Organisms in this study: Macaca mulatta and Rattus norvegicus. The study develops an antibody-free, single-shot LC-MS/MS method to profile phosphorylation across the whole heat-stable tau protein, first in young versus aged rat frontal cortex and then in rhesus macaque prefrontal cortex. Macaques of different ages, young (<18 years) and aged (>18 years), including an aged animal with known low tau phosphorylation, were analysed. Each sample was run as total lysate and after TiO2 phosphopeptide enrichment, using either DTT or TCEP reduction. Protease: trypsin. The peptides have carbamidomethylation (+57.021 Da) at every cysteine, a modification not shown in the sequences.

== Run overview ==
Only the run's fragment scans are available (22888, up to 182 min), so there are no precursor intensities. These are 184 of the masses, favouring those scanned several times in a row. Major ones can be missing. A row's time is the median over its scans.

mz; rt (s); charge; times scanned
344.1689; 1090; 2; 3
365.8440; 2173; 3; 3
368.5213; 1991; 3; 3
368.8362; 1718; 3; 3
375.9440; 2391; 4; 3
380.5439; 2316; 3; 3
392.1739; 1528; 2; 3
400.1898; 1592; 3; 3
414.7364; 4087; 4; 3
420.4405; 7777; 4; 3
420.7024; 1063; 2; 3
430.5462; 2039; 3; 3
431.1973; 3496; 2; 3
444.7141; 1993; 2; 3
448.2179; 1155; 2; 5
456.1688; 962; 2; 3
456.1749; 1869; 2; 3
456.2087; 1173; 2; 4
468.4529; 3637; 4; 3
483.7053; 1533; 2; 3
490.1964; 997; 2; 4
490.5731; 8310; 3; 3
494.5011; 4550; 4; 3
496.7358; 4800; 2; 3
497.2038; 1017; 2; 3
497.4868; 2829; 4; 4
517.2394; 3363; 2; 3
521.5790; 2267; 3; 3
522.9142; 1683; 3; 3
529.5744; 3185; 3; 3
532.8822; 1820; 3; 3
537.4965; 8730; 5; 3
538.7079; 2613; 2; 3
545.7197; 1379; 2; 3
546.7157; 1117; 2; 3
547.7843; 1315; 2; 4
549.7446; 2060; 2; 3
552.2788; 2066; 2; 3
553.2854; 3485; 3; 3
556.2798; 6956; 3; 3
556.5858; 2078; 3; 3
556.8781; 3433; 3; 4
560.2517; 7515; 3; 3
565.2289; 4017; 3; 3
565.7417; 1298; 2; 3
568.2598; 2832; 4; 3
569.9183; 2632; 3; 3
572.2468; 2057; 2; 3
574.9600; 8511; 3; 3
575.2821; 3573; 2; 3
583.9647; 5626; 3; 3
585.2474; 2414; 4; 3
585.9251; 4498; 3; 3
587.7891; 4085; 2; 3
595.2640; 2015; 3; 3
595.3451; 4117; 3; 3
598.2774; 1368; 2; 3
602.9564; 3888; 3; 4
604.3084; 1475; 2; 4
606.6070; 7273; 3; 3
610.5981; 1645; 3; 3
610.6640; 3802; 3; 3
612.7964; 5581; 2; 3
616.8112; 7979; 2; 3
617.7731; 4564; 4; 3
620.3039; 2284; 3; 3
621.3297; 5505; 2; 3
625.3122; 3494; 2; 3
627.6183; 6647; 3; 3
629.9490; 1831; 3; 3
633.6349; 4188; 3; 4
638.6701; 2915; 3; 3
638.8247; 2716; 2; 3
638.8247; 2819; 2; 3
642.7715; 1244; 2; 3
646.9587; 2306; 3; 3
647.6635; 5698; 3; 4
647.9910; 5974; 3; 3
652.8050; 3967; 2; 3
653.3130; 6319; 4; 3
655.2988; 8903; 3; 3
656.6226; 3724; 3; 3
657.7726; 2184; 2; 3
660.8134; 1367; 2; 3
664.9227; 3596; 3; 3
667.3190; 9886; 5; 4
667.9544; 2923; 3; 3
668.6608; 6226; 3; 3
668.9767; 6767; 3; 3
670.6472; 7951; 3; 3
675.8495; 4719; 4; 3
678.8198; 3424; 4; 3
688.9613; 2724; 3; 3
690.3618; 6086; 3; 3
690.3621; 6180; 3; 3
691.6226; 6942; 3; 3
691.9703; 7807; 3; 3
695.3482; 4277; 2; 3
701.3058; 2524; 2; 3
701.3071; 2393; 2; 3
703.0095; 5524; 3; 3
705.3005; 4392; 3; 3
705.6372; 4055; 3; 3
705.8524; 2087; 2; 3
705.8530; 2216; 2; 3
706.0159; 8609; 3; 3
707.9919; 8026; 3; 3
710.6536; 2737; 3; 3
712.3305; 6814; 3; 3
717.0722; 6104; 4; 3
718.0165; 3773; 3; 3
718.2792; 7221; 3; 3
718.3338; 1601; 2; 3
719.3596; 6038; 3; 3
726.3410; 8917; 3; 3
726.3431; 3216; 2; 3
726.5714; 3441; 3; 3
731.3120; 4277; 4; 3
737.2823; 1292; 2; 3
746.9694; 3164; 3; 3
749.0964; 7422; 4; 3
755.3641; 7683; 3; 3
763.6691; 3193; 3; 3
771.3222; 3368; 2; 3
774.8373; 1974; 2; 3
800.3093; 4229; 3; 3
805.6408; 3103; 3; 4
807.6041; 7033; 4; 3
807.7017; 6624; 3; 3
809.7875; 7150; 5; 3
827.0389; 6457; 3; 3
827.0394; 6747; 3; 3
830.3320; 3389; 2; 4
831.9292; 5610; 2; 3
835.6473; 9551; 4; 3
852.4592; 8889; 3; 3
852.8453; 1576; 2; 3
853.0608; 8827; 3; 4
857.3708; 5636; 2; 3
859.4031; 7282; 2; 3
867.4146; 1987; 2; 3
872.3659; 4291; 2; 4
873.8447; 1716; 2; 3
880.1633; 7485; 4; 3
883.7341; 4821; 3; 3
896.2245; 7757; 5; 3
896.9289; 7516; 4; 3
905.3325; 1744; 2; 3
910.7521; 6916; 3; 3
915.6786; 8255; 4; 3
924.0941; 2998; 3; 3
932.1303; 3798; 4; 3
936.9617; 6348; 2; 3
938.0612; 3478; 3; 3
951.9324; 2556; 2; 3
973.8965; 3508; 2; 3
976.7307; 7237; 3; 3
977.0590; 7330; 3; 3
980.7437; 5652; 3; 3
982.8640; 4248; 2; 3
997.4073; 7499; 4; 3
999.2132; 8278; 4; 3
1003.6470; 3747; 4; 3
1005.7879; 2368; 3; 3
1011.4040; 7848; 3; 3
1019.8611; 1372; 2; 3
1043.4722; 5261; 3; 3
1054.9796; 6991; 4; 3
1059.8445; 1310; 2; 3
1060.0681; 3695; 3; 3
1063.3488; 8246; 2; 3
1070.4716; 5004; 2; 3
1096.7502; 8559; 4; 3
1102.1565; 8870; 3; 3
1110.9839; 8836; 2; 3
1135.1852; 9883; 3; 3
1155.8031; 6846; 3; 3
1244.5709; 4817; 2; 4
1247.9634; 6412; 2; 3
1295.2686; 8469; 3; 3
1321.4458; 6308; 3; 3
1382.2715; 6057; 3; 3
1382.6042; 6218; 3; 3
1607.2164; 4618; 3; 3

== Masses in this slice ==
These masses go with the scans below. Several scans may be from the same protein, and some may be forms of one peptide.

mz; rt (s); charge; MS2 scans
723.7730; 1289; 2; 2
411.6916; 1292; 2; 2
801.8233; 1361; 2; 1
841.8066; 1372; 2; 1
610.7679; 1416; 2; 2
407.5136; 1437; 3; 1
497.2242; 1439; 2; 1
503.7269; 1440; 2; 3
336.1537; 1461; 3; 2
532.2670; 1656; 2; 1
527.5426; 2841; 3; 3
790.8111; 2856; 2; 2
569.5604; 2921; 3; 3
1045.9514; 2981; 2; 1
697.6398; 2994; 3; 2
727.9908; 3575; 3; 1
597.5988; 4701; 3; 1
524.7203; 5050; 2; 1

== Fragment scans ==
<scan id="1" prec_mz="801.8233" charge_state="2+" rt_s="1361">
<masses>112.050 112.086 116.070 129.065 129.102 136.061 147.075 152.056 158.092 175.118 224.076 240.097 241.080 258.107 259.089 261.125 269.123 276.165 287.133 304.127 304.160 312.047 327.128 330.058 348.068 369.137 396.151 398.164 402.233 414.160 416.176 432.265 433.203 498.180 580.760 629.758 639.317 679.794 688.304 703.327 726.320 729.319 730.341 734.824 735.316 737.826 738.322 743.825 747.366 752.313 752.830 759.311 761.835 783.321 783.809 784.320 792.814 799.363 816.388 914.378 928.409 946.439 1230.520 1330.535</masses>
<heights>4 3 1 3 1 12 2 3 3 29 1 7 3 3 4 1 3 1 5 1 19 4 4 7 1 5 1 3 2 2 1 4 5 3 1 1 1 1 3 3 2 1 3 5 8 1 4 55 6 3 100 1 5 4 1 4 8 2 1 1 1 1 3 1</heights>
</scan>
Best candidate: EQSSQES[Phospho]GEETRR
Match probability: 90%
Next best: EQSS[Phospho]QESGEETRR, probability 5%
Explained peaks for the leading candidate: y(1) = 175.12, y(3) = 432.27, y(6) = 747.37, y(7) = 914.38, y(10)^2 = 629.76, b(2) = 258.11, y(1)-NH3 = 158.09, y(6)-NH3 = 730.34, y(7)-H3PO4 = 816.39, y(10)-H3PO4^2 = 580.76, y(12)-H3PO4^2 = 688.30, b(2)-H2O = 240.10, b(2)-NH3 = 241.08, b(3)-H2O = 327.13, b(4)-H2O = 414.16, b(12)-H3PO4 = 1330.54, precursor-H3PO4^2 = 752.83, precursor-H2O^2 = 792.81, int(EE) = 259.09, R-NH3 immonium = 112.09

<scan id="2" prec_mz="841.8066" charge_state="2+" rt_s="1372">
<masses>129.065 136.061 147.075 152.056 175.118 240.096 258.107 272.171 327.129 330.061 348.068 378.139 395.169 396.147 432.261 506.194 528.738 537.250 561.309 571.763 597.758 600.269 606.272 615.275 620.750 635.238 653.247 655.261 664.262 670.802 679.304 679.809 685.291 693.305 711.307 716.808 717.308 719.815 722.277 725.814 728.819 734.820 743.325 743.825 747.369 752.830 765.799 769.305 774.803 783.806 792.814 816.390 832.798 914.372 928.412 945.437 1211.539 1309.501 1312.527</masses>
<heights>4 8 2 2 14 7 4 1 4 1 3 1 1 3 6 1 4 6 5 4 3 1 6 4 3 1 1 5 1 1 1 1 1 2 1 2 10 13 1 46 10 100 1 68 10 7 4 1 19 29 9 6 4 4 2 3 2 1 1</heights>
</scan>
Against scan 1, the neutral mass is about 79.97 Da heavier. Recurring here: that scan's b(2), y(1), y(3), y(6) and y(7).
Best candidate: EQSS[Phospho]QES[Phospho]GEETRR
Match probability: 90%
Next best: EQS[Phospho]SQES[Phospho]GEETRR, probability 10%
Explained peaks for the leading candidate: y(1) = 175.12, y(3) = 432.26, y(4) = 561.31, y(6) = 747.37, y(7) = 914.37, b(2) = 258.11, y(7)-H3PO4 = 816.39, y(8)-H3PO4 = 945.44, y(9)-H3PO4^2 = 537.25, y(10)-H3PO4^2 = 620.75, y(11)-H3PO4^2 = 664.26, b(2)-H2O = 240.10, b(3)-H2O = 327.13, precursor-H3PO4^2 = 792.81, precursor-H2O^2 = 832.80

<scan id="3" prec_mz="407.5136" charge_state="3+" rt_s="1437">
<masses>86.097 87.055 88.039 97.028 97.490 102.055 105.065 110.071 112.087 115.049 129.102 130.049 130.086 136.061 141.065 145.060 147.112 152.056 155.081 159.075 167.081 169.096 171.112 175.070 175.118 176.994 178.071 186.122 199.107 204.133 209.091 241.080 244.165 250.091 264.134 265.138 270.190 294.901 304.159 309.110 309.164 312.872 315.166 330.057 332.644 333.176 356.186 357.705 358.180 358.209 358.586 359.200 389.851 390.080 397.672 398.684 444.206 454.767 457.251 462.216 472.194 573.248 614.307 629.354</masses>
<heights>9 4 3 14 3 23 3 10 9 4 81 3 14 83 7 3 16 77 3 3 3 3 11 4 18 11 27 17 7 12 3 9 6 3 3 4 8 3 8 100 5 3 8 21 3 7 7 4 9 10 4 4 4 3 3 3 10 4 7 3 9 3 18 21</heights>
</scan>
Best candidate: GGKEEEEEEGK
Match probability: 90%
Next best: nothing close
Explained peaks: y(1) = 147.11, y(2) = 204.13, y(3) = 333.18, y(4) = 462.22, b(2) = 115.05, y(1)-H2O = 129.10, y(1)-NH3 = 130.09, y(2)-H2O = 186.12, y(3)-H2O = 315.17, y(4)-H2O = 444.21, y(5)-H2O = 573.25, a(2) = 87.06, E immonium = 102.06

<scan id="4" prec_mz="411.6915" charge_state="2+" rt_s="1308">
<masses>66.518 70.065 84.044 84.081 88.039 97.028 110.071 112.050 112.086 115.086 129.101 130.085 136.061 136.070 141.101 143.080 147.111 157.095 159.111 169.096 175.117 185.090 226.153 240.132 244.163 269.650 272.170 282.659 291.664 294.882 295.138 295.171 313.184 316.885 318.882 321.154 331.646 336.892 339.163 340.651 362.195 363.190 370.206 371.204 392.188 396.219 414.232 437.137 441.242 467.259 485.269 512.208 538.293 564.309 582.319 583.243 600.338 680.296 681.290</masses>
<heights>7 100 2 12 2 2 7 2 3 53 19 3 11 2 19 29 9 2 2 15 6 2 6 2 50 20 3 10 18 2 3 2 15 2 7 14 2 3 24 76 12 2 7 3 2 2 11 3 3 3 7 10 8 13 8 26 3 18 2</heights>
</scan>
Best candidate: APAT[Phospho]SAPK
Match probability: 65%
Next best: APATS[Phospho]APK, probability 30%
Explained peaks for the leading candidate: y(1) = 147.11, y(2) = 244.16, y(5) = 583.24, b(2) = 169.10, b(3) = 240.13, y(1)-H2O = 129.10, y(1)-NH3 = 130.09, y(2)-H2O = 226.15, y(5)-H3PO4 = 485.27, a(2) = 141.10, int(PAT[Phospho]S) = 437.14, P immonium = 70.07, K-NH3 immonium = 84.08

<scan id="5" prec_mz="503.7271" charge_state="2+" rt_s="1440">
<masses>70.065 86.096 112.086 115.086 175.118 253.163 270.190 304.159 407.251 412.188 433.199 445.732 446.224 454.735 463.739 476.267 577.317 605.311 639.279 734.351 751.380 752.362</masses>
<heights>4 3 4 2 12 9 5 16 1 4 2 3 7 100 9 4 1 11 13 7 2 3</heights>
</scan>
Best candidate: IRHS[Phospho]EER
Match probability: 99%
Next best: nothing close
Explained peaks: y(1) = 175.12, y(2) = 304.16, y(3) = 433.20, b(2) = 270.19, b(3) = 407.25, y(5)-H3PO4 = 639.28, b(2)-NH3 = 253.16, b(4)-H3PO4 = 476.27, b(5)-H3PO4 = 605.31, b(6)-H3PO4 = 734.35, precursor-H3PO4^2 = 454.74, L/I immonium = 86.10, R-NH3 immonium = 112.09

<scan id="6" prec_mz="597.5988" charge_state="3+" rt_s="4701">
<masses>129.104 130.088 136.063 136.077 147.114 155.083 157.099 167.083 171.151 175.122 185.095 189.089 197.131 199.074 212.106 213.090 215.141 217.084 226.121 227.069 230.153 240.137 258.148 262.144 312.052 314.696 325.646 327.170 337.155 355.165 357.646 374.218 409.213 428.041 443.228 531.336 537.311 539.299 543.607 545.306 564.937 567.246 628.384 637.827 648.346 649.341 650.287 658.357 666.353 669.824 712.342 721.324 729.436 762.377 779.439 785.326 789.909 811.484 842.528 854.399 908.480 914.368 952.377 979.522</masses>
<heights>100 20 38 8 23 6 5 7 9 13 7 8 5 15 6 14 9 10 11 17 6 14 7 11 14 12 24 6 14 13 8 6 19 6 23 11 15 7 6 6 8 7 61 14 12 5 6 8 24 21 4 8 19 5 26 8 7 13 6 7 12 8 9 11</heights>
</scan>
Best candidate: [Acetyl]-S[Phospho]DKLDMAEIEKFDK
Match probability: 90%
Next best: nothing close
Explained peaks: y(1) = 147.11, y(2) = 262.14, y(3) = 409.21, y(4) = 537.31, y(5) = 666.35, y(6) = 779.44, y(7) = 908.48, y(8) = 979.52, y(1)-H2O = 129.10, y(1)-NH3 = 130.09, y(5)-H2O = 648.35, b(2)-H3PO4 = 227.07, b(3)-H3PO4 = 355.17

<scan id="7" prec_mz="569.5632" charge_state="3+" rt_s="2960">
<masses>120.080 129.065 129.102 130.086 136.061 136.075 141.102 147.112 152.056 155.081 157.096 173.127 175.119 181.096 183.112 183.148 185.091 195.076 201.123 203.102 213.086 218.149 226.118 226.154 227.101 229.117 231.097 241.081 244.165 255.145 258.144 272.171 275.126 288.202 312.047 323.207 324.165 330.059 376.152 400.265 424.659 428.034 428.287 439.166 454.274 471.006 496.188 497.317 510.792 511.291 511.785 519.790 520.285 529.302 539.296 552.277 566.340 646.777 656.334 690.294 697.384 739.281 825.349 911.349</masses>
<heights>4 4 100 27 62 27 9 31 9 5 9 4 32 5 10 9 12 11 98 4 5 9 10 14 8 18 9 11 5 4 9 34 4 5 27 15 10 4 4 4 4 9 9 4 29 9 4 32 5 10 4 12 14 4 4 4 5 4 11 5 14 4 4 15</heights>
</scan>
Best candidate: no reliable match

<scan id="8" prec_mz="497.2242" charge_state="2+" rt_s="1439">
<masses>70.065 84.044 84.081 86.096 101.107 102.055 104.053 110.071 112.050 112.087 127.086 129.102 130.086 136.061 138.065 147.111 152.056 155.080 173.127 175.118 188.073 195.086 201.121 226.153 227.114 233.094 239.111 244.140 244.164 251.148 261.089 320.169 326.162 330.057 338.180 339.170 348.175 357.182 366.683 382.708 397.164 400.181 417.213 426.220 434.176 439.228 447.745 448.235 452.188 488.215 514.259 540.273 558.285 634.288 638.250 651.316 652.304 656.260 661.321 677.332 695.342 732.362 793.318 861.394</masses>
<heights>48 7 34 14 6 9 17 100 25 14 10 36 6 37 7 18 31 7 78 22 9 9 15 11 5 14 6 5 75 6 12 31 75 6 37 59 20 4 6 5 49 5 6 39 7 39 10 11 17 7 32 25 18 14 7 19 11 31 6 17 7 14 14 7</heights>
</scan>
Best candidate: SLHGSTS[Phospho]PK
Match probability: 85%
Next best: SLHGST[Phospho]SPK, probability 10%; SLHGS[Phospho]TSPK, probability 5%
Explained peaks for the leading candidate: y(1) = 147.11, y(2) = 244.16, y(6) = 656.26, y(7) = 793.32, y(7)^2 = 397.16, b(2) = 201.12, b(3) = 338.18, y(1)-H2O = 129.10, y(1)-NH3 = 130.09, y(2)-H2O = 226.15, y(6)-H3PO4 = 558.29, y(6)-H2O = 638.25, y(7)-H3PO4 = 695.34, y(7)-H3PO4^2 = 348.18, b(3)-H2O = 320.17, b(7)-H3PO4 = 652.30, a(2) = 173.13, precursor-H3PO4^2 = 448.24, precursor-H2O^2 = 488.22, int(HG) = 195.09, int(LH) = 251.15, P immonium = 70.07, K-NH3 immonium = 84.08, L/I immonium = 86.10, K immonium = 101.11, H immonium = 110.07

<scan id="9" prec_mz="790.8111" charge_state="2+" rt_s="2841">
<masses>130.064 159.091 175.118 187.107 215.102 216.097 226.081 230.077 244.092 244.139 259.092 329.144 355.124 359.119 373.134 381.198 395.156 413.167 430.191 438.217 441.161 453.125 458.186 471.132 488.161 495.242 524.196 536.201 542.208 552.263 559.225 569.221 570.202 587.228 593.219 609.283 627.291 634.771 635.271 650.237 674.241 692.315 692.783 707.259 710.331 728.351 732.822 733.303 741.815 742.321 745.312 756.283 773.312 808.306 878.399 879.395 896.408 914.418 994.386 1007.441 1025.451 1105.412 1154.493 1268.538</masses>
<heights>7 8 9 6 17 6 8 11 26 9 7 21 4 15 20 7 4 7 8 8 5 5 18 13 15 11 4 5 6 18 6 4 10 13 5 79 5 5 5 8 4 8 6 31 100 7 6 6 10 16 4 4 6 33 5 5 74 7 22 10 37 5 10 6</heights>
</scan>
Best candidate: VDNEEWTGGGGHS[Phospho]R
Match probability: 99%
Next best: nothing close
Explained peaks: y(1) = 175.12, y(4) = 536.20, y(5) = 593.22, y(6) = 650.24, y(7) = 707.26, y(8) = 808.31, y(9) = 994.39, b(2) = 215.10, b(3) = 329.14, b(4) = 458.19, b(5) = 587.23, b(6) = 773.31, y(2)-H3PO4 = 244.14, y(3)-H3PO4 = 381.20, y(4)-H3PO4 = 438.22, y(5)-H3PO4 = 495.24, y(6)-H3PO4 = 552.26, y(7)-H3PO4 = 609.28, y(8)-H3PO4 = 710.33, y(9)-H3PO4 = 896.41, y(10)-H3PO4 = 1025.45, y(10)-H2O = 1105.41, y(11)-H3PO4 = 1154.49, y(12)-H3PO4 = 1268.54, y(12)-H3PO4^2 = 634.77, b(4)-NH3 = 441.16, b(5)-H2O = 569.22, b(5)-NH3 = 570.20, b(6)-NH3 = 756.28, a(2) = 187.11, a(4) = 430.19, a(6) = 745.31, precursor-H3PO4^2 = 741.82, int(TGG) = 216.10, int(NE-H2O) = 226.08, int(DN) = 230.08, int(NE) = 244.09, int(EE) = 259.09, int(NEE-H2O) = 355.12, int(DNE) = 359.12, int(NEE) = 373.13, int(DNEE) = 488.16, W immonium = 159.09, y(12)-H3PO4^2 isotope = 635.27, precursor-H3PO4^2 isotope = 742.32

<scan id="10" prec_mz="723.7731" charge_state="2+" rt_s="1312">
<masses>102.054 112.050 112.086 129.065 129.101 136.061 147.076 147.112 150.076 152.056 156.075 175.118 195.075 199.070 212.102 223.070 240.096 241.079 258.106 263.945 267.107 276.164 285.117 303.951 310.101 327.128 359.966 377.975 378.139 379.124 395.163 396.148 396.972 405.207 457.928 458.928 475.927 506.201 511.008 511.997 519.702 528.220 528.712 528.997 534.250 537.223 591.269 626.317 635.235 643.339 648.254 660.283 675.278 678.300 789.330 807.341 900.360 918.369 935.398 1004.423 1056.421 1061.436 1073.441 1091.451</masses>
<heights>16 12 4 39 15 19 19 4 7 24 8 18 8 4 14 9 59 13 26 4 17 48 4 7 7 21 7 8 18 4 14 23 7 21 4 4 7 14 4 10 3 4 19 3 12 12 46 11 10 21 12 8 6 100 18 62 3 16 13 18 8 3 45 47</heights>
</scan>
Against scan 1, this peptide measures about 156.10 Da lighter. The peaks in common include that scan's b(2) and y(1). Shifted by that mass: that scan's y(3) to 276.16 (y(2) here), y(6) to 591.27 (y(5) here).
Best candidate: EQSS[Phospho]QESGEETR
Match probability: 90%
Next best: EQS[Phospho]SQESGEETR, probability 5%
Explained peaks for the leading candidate: y(1) = 175.12, y(2) = 276.16, y(3) = 405.21, y(4) = 534.25, y(5) = 591.27, y(6) = 678.30, y(7) = 807.34, y(8) = 935.40, b(2) = 258.11, y(6)-H2O = 660.28, y(7)-H2O = 789.33, y(8)-NH3 = 918.37, y(9)-H3PO4 = 1004.42, y(10)-H3PO4 = 1091.45, b(2)-H2O = 240.10, b(2)-NH3 = 241.08, b(3)-H2O = 327.13, a(1) = 102.05, R-NH3 immonium = 112.09

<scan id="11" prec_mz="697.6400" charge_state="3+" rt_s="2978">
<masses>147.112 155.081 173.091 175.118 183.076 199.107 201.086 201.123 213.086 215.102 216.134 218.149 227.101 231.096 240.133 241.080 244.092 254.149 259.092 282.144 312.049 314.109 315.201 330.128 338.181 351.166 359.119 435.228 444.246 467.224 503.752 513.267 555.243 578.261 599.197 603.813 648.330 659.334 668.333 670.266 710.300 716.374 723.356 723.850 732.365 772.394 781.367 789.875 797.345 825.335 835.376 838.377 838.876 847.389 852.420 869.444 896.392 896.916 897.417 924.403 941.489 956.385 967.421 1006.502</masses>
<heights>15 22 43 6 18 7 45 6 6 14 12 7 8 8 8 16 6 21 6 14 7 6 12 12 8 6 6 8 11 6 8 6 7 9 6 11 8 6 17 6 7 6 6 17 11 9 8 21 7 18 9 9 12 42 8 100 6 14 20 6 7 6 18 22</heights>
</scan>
Best candidate: EAVDDQESLHPSNQQVS[Phospho]K
Match probability: 98%
Next best: nothing close
Explained peaks: y(1) = 147.11, y(2) = 314.11, y(8) = 967.42, b(2) = 201.09, y(2)-H3PO4 = 216.13, y(3)-H3PO4 = 315.20, y(7)-H3PO4 = 772.39, y(8)-H3PO4 = 869.44, y(8)-H3PO4^2 = 435.23, y(9)-H3PO4 = 1006.50, y(9)-H3PO4^2 = 503.75, y(11)-H3PO4^2 = 603.81, y(12)-H3PO4^2 = 668.33, y(13)-H3PO4^2 = 732.37, y(14)-H3PO4^2 = 789.88, y(15)-H3PO4^2 = 847.39, y(16)-H3PO4^2 = 896.92, b(2)-H2O = 183.08, b(3)-H2O = 282.14, a(2) = 173.09, int(SL) = 201.12, int(VD) = 215.10, int(DQ) = 244.09, int(VDD) = 330.13, int(SLH) = 338.18, int(DDQ) = 359.12, int(ESLH) = 467.22, y(16)-H3PO4^2 isotope = 897.42

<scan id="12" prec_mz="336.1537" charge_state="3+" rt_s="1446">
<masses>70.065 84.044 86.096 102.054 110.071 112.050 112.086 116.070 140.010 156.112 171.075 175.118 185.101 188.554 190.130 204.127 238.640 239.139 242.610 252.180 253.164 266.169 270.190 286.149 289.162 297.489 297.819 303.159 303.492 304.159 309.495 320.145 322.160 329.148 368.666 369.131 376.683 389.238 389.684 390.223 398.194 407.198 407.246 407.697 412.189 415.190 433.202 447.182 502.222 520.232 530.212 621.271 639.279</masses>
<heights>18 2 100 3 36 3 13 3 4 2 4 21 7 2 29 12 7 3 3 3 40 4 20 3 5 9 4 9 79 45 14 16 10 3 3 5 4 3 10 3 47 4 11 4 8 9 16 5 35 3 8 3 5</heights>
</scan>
Same neutral mass as scan 5, at another charge and at about the same time. Recurring here: scan 5's b(2), b(3), y(1), y(2) and y(3).
Best candidate: IRHS[Phospho]EER
Match probability: 99%
Next best: nothing close
Explained peaks: y(1) = 175.12, y(2) = 304.16, y(3) = 433.20, y(5)^2 = 369.13, y(6)^2 = 447.18, b(2) = 270.19, b(3) = 407.25, b(3)^2 = 204.13, y(2)-H2O = 286.15, y(3)-H2O = 415.19, y(4)-H3PO4 = 502.22, y(5)-H3PO4 = 639.28, y(5)-H3PO4^2 = 320.15, y(6)-H3PO4^2 = 398.19, b(2)-H2O = 252.18, b(2)-NH3 = 253.16, b(3)-H2O = 389.24, b(3)-NH3 = 390.22, b(4)-H3PO4^2 = 238.64, b(5)-H3PO4^2 = 303.16, precursor-H3PO4^3 = 303.49, E-H2O immonium = 84.04, L/I immonium = 86.10, E immonium = 102.05, H immonium = 110.07, R-NH3 immonium = 112.09

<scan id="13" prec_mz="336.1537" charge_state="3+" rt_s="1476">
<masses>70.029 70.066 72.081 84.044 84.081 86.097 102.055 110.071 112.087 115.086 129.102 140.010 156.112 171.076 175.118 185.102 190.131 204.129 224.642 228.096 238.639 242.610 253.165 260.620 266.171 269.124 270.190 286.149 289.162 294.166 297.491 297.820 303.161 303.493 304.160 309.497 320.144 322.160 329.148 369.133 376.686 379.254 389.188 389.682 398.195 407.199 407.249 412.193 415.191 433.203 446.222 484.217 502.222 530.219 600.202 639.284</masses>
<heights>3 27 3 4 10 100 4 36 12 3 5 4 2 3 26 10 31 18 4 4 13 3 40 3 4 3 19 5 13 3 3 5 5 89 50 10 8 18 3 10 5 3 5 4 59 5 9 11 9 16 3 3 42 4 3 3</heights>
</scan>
The same precursor as scan 12. Recurring here: that scan's b(2), b(3), b(3)^2, y(1), y(2), y(3) and y(5)^2.
Best candidate: IRHS[Phospho]EER
Match probability: 99%
Next best: nothing close
Explained peaks: y(1) = 175.12, y(2) = 304.16, y(3) = 433.20, y(4) = 600.20, y(5)^2 = 369.13, b(2) = 270.19, b(3) = 407.25, b(3)^2 = 204.13, y(2)-H2O = 286.15, y(3)-H2O = 415.19, y(4)-H3PO4 = 502.22, y(5)-H3PO4 = 639.28, y(5)-H3PO4^2 = 320.14, y(6)-H3PO4^2 = 398.20, b(2)-NH3 = 253.17, b(4)-H3PO4^2 = 238.64, b(5)-H3PO4^2 = 303.16, a(3) = 379.25, precursor-H3PO4^3 = 303.49, int(RH-CO) = 266.17, int(RH) = 294.17, E-H2O immonium = 84.04, L/I immonium = 86.10, E immonium = 102.06, H immonium = 110.07, R-NH3 immonium = 112.09

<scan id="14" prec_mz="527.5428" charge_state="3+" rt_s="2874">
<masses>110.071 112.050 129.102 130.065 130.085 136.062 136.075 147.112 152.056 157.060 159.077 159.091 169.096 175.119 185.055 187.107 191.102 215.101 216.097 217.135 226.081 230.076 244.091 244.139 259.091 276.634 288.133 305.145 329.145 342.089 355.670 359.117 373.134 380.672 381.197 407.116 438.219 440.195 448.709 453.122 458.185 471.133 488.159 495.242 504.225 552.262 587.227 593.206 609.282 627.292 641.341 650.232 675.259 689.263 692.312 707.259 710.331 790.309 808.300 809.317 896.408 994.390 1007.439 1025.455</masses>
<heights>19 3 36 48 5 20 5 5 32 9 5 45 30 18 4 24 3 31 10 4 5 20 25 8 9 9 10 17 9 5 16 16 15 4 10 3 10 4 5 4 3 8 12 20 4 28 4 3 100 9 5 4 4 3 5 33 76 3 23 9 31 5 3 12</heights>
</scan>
Same neutral mass as scan 9, at another charge. The peaks in common include scan 9's b(4), b(5), y(1), y(5), y(6), y(7), y(8) and y(9).
Best candidate: VDNEEWTGGGGHS[Phospho]R
Match probability: 99%
Next best: nothing close
Explained peaks: y(1) = 175.12, y(5) = 593.21, y(6) = 650.23, y(7) = 707.26, y(8) = 808.30, y(9) = 994.39, b(2) = 215.10, b(3) = 329.15, b(4) = 458.19, b(5) = 587.23, y(2)-H3PO4 = 244.14, y(3)-H3PO4 = 381.20, y(3)-H3PO4^2 = 191.10, y(4)-H3PO4 = 438.22, y(5)-H3PO4 = 495.24, y(6)-H3PO4 = 552.26, y(6)-H3PO4^2 = 276.63, y(7)-H3PO4 = 609.28, y(7)-H3PO4^2 = 305.15, y(8)-H3PO4 = 710.33, y(8)-H3PO4^2 = 355.67, y(9)-H3PO4 = 896.41, y(9)-H3PO4^2 = 448.71, y(10)-H3PO4 = 1025.46, a(2) = 187.11, int(TG) = 159.08, int(TGG) = 216.10, int(NE-H2O) = 226.08, int(DN) = 230.08, int(NE) = 244.09, int(EE) = 259.09, int(WT) = 288.13, int(DNE) = 359.12, int(NEE) = 373.13, int(DNEE) = 488.16, H immonium = 110.07, W immonium = 159.09

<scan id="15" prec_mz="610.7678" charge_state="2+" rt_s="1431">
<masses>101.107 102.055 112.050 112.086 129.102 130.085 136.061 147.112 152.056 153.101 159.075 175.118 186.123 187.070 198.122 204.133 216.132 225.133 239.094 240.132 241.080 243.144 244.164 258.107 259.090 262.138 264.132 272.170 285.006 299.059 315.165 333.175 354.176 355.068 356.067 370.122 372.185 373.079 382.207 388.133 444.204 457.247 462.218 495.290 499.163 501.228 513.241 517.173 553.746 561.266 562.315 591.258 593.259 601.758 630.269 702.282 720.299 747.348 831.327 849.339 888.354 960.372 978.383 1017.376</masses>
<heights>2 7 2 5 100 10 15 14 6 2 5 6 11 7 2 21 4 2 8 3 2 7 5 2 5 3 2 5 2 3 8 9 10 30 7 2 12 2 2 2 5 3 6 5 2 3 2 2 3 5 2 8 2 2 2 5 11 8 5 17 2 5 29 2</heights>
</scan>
The same neutral mass as scan 3, at another charge and at about the same time. The peaks in common include that scan's y(1), y(2), y(3) and y(4).
Best candidate: GGKEEEEEEGK
Match probability: 99%
Next best: nothing close
Explained peaks: y(1) = 147.11, y(2) = 204.13, y(3) = 333.18, y(4) = 462.22, y(5) = 591.26, y(6) = 720.30, y(7) = 849.34, y(8) = 978.38, y(9)^2 = 553.75, b(3) = 243.14, b(4) = 372.19, b(5) = 501.23, b(6) = 630.27, b(8) = 888.35, y(1)-H2O = 129.10, y(1)-NH3 = 130.09, y(2)-H2O = 186.12, y(3)-H2O = 315.17, y(4)-H2O = 444.20, y(6)-H2O = 702.28, y(7)-H2O = 831.33, y(8)-H2O = 960.37, b(3)-H2O = 225.13, b(4)-H2O = 354.18, precursor-H2O^2 = 601.76, int(EG-CO) = 159.08, int(EG) = 187.07, int(EE-H2O) = 241.08, int(EE) = 259.09, int(EEE-H2O) = 370.12, int(EEE) = 388.13, int(EEEE) = 517.17, K immonium = 101.11, E immonium = 102.06

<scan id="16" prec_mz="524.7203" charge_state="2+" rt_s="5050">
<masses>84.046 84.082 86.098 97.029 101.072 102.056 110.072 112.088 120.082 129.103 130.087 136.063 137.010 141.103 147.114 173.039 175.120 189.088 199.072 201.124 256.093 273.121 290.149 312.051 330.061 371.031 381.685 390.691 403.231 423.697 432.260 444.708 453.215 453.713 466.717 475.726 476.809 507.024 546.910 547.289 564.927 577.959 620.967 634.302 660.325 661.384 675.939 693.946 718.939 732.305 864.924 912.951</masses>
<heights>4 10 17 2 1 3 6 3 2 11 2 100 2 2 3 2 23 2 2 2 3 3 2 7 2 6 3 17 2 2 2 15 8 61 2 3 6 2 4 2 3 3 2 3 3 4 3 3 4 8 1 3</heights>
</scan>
Best candidate: no reliable match

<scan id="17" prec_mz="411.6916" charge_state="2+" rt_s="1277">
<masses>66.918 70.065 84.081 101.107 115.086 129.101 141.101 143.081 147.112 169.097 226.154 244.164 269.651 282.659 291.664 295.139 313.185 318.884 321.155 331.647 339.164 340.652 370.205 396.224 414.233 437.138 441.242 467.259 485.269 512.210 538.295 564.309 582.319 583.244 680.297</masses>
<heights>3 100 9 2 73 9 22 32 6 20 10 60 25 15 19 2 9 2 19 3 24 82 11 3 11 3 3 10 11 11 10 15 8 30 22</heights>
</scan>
Best candidate: APAT[Phospho]SAPK
Match probability: 55%
Next best: APATS[Phospho]APK, probability 40%
Explained peaks for the leading candidate: y(1) = 147.11, y(2) = 244.16, y(5) = 583.24, b(2) = 169.10, y(1)-H2O = 129.10, y(2)-H2O = 226.15, y(5)-H3PO4 = 485.27, a(2) = 141.10, P immonium = 70.07, K-NH3 immonium = 84.08, K immonium = 101.11

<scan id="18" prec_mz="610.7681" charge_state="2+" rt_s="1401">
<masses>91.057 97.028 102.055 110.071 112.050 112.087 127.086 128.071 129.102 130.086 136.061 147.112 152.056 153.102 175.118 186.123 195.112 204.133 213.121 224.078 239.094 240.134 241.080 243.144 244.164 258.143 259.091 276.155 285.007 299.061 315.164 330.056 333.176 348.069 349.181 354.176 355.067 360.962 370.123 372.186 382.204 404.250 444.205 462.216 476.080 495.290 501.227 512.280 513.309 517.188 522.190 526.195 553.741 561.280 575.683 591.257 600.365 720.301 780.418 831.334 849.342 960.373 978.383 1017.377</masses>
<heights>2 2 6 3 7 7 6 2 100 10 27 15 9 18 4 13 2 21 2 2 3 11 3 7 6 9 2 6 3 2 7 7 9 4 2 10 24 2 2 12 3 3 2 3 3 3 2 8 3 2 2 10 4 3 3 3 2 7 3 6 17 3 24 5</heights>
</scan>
Same precursor as scan 15. The peaks in common include scan 15's y(2), y(3), y(4), y(5), y(6), y(7), y(8) and y(9)^2.
Best candidate: GGKEEEEEEGK
Match probability: 99%
Next best: nothing close
Explained peaks: y(1) = 147.11, y(2) = 204.13, y(3) = 333.18, y(4) = 462.22, y(5) = 591.26, y(6) = 720.30, y(7) = 849.34, y(8) = 978.38, y(9)^2 = 553.74, b(3) = 243.14, b(4) = 372.19, b(5) = 501.23, y(1)-H2O = 129.10, y(1)-NH3 = 130.09, y(2)-H2O = 186.12, y(3)-H2O = 315.16, y(4)-H2O = 444.21, y(7)-H2O = 831.33, y(8)-H2O = 960.37, b(4)-H2O = 354.18, E immonium = 102.06

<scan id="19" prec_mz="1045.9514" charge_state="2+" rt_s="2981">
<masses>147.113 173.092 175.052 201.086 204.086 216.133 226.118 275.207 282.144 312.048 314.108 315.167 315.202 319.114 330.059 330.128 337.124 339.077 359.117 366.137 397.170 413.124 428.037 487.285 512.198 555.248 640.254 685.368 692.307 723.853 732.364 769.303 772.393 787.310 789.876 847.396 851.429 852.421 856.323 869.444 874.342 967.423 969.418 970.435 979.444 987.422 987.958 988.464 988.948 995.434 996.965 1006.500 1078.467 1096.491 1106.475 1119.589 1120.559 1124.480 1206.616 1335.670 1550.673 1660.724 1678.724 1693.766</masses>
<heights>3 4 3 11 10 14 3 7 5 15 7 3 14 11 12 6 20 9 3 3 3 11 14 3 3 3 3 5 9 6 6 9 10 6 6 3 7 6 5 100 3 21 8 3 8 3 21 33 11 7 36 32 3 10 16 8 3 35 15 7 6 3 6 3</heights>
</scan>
Same neutral mass as scan 11, in a different charge state and at about the same time. The peaks in common include scan 11's b(2), y(1), y(2) and y(8).
Best candidate: EAVDDQESLHPSNQQVS[Phospho]K
Match probability: 99%
Next best: nothing close
Explained peaks: y(1) = 147.11, y(2) = 314.11, y(8) = 967.42, b(2) = 201.09, b(7) = 787.31, b(8) = 874.34, b(9) = 987.42, b(10) = 1124.48, b(14) = 1550.67, b(15) = 1678.72, y(2)-H3PO4 = 216.13, y(3)-H3PO4 = 315.20, y(6)-H3PO4 = 685.37, y(7)-H3PO4 = 772.39, y(8)-H3PO4 = 869.44, y(9)-H3PO4 = 1006.50, y(10)-H3PO4 = 1119.59, y(11)-H3PO4 = 1206.62, y(12)-H3PO4 = 1335.67, y(13)-H3PO4^2 = 732.36, y(14)-H3PO4^2 = 789.88, y(15)-H3PO4 = 1693.77, y(15)-H3PO4^2 = 847.40, b(3)-H2O = 282.14, b(4)-H2O = 397.17, b(5)-H2O = 512.20, b(6)-H2O = 640.25, b(7)-H2O = 769.30, b(8)-H2O = 856.32, b(9)-H2O = 969.42, b(10)-H2O = 1106.48, b(15)-H2O = 1660.72, a(2) = 173.09, a(10) = 1096.49, precursor-H3PO4^2 = 996.97, int(VDD) = 330.13, int(DDQ) = 359.12, int(PSNQQ) = 555.25

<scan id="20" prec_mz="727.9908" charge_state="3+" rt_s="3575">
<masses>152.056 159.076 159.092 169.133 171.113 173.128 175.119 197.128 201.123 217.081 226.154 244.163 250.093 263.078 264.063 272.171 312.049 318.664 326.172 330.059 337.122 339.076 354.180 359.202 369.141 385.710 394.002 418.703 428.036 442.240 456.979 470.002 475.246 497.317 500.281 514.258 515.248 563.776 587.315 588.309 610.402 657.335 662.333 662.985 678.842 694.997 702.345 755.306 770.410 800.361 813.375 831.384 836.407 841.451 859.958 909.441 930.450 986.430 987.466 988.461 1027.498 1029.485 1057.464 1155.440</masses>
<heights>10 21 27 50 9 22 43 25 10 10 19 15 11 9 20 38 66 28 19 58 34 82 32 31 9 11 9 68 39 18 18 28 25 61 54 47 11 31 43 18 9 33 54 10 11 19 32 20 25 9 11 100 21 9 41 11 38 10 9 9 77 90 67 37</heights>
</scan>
Best candidate: WASS[Phospho]REETGAPVEDSPGQAK
Match probability: 45%
Next best: WAS[Phospho]SREETGAPVEDSPGQAK, probability 35%; WASSREET[Phospho]GAPVEDSPGQAK, probability 10%
Explained peaks for the leading candidate: y(5) = 500.28, y(6) = 587.32, y(7) = 702.35, y(8) = 831.38, y(9) = 930.45, y(10) = 1027.50, y(10)^2 = 514.26, b(10) = 1155.44, y(2)-NH3 = 201.12, y(8)-H2O = 813.38, b(9)-H3PO4 = 986.43, b(10)-H3PO4 = 1057.46, int(PVE) = 326.17, int(PGQA) = 354.18, W immonium = 159.09

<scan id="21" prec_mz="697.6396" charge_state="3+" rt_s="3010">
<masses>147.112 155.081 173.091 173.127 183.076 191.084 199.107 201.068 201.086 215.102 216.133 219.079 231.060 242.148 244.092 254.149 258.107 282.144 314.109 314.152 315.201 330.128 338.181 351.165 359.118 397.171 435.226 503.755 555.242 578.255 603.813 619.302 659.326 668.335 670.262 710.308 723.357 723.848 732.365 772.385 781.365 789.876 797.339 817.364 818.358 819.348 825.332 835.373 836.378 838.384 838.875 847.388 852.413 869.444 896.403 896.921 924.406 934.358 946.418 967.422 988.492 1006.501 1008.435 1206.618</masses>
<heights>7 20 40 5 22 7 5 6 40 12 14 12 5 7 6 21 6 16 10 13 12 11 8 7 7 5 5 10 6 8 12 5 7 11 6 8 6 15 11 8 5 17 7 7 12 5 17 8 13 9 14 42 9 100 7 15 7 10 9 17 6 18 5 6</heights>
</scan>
Same precursor as scan 11. The peaks in common include scan 11's b(2), y(1), y(2) and y(8).
Best candidate: EAVDDQESLHPSNQQVS[Phospho]K
Match probability: 99%
Next best: nothing close
Explained peaks: y(1) = 147.11, y(2) = 314.11, y(8) = 967.42, y(13)^2 = 781.37, y(14)^2 = 838.88, b(2) = 201.09, y(2)-H3PO4 = 216.13, y(3)-H3PO4 = 315.20, y(7)-H3PO4 = 772.39, y(8)-H3PO4 = 869.44, y(8)-H3PO4^2 = 435.23, y(9)-H3PO4 = 1006.50, y(9)-H3PO4^2 = 503.76, y(11)-H3PO4 = 1206.62, y(11)-H3PO4^2 = 603.81, y(12)-H3PO4^2 = 668.34, y(13)-H3PO4^2 = 732.37, y(14)-H3PO4^2 = 789.88, y(15)-H3PO4^2 = 847.39, y(16)-H3PO4^2 = 896.92, b(2)-H2O = 183.08, b(3)-H2O = 282.14, b(4)-H2O = 397.17, a(2) = 173.09, int(VD) = 215.10, int(DD) = 231.06, int(DQ) = 244.09, int(QE) = 258.11, int(VDD) = 330.13, int(SLH) = 338.18, int(DDQ) = 359.12

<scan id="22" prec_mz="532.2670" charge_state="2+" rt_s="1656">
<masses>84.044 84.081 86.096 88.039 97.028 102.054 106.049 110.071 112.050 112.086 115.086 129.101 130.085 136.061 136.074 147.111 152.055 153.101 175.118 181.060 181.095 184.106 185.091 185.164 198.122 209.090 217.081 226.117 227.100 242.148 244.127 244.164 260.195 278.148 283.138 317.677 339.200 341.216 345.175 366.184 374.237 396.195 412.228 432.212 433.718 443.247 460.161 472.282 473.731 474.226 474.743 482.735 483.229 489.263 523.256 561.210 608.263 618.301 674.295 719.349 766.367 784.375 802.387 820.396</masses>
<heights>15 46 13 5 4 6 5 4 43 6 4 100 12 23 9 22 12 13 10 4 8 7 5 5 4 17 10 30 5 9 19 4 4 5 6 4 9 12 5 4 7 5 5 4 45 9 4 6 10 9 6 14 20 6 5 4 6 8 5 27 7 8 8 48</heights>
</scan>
Best candidate: DKTTEDNIK
Match probability: 99%
Next best: nothing close
Explained peaks: y(1) = 147.11, y(2) = 260.20, y(3) = 374.24, y(4) = 489.26, y(5) = 618.30, y(6) = 719.35, y(7) = 820.40, y(8)^2 = 474.74, b(2) = 244.13, b(3) = 345.18, y(1)-H2O = 129.10, y(1)-NH3 = 130.09, y(7)-H2O = 802.39, b(2)-H2O = 226.12, b(2)-NH3 = 227.10, a(1) = 88.04, precursor-H2O^2 = 523.26, int(TEDN) = 460.16, E-H2O immonium = 84.04, K-NH3 immonium = 84.08, L/I immonium = 86.10, E immonium = 102.05

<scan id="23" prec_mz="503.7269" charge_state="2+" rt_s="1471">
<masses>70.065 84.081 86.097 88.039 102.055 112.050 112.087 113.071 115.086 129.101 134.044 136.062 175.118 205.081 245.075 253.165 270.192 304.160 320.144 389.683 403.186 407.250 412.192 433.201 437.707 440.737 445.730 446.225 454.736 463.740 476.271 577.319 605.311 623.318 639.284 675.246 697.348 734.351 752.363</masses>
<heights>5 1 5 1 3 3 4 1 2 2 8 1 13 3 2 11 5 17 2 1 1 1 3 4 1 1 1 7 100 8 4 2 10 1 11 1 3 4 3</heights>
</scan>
The same neutral mass as scan 12, at another charge and at about the same time. Shared peaks include scan 12's b(2), b(3), y(1), y(2) and y(3).
Best candidate: IRHS[Phospho]EER
Match probability: 99%
Next best: nothing close
Explained peaks: y(1) = 175.12, y(2) = 304.16, y(3) = 433.20, b(2) = 270.19, b(3) = 407.25, y(5)-H3PO4 = 639.28, y(5)-H3PO4^2 = 320.14, b(2)-NH3 = 253.17, b(4)-H3PO4 = 476.27, b(5)-H3PO4 = 605.31, b(6)-H3PO4 = 734.35, precursor-H3PO4^2 = 454.74, L/I immonium = 86.10, E immonium = 102.06, R-NH3 immonium = 112.09

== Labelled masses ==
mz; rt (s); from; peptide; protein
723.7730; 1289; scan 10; EQSS[Phospho]QESGEETR (site uncertain); Chgb
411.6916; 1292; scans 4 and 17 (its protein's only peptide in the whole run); APAT[Phospho]SAPK (site uncertain); NACA (rests on one peptide)
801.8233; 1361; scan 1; EQSSQES[Phospho]GEETRR (site uncertain); Chgb
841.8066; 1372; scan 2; EQSS[Phospho]QES[Phospho]GEETRR (site uncertain); Chgb
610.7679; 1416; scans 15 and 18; GGKEEEEEEGK; Chgb
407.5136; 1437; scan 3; GGKEEEEEEGK; Chgb
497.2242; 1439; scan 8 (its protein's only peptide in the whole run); SLHGSTS[Phospho]PK (site uncertain); Kcnb1 (rests on one peptide)
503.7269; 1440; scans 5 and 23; IRHS[Phospho]EER; Chgb
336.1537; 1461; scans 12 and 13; IRHS[Phospho]EER; Chgb
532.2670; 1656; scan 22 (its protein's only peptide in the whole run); DKTTEDNIK; St13 (rests on one peptide)
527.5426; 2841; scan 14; VDNEEWTGGGGHS[Phospho]R; Chgb
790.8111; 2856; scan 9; VDNEEWTGGGGHS[Phospho]R; Chgb
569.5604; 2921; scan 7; unknown; -
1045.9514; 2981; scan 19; EAVDDQESLHPSNQQVS[Phospho]K; Chgb
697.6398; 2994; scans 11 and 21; EAVDDQESLHPSNQQVS[Phospho]K; Chgb
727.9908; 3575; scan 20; WASS[Phospho]REETGAPVEDSPGQAK (site uncertain); Chgb
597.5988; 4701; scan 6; [Acetyl]-S[Phospho]DKLDMAEIEKFDK; Stx1b
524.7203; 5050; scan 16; unknown; -

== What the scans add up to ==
- Scans 1, 2, 3, 5, 9, 10, 11, 12, 13, 14, 15, 18, 19, 20, 21 and 23: 7 peptides of Secretogranin-1 (Chgb, O35314, Rattus norvegicus). These scans cover residues 97-148, 152-169 and 230-242 of its 675 residues.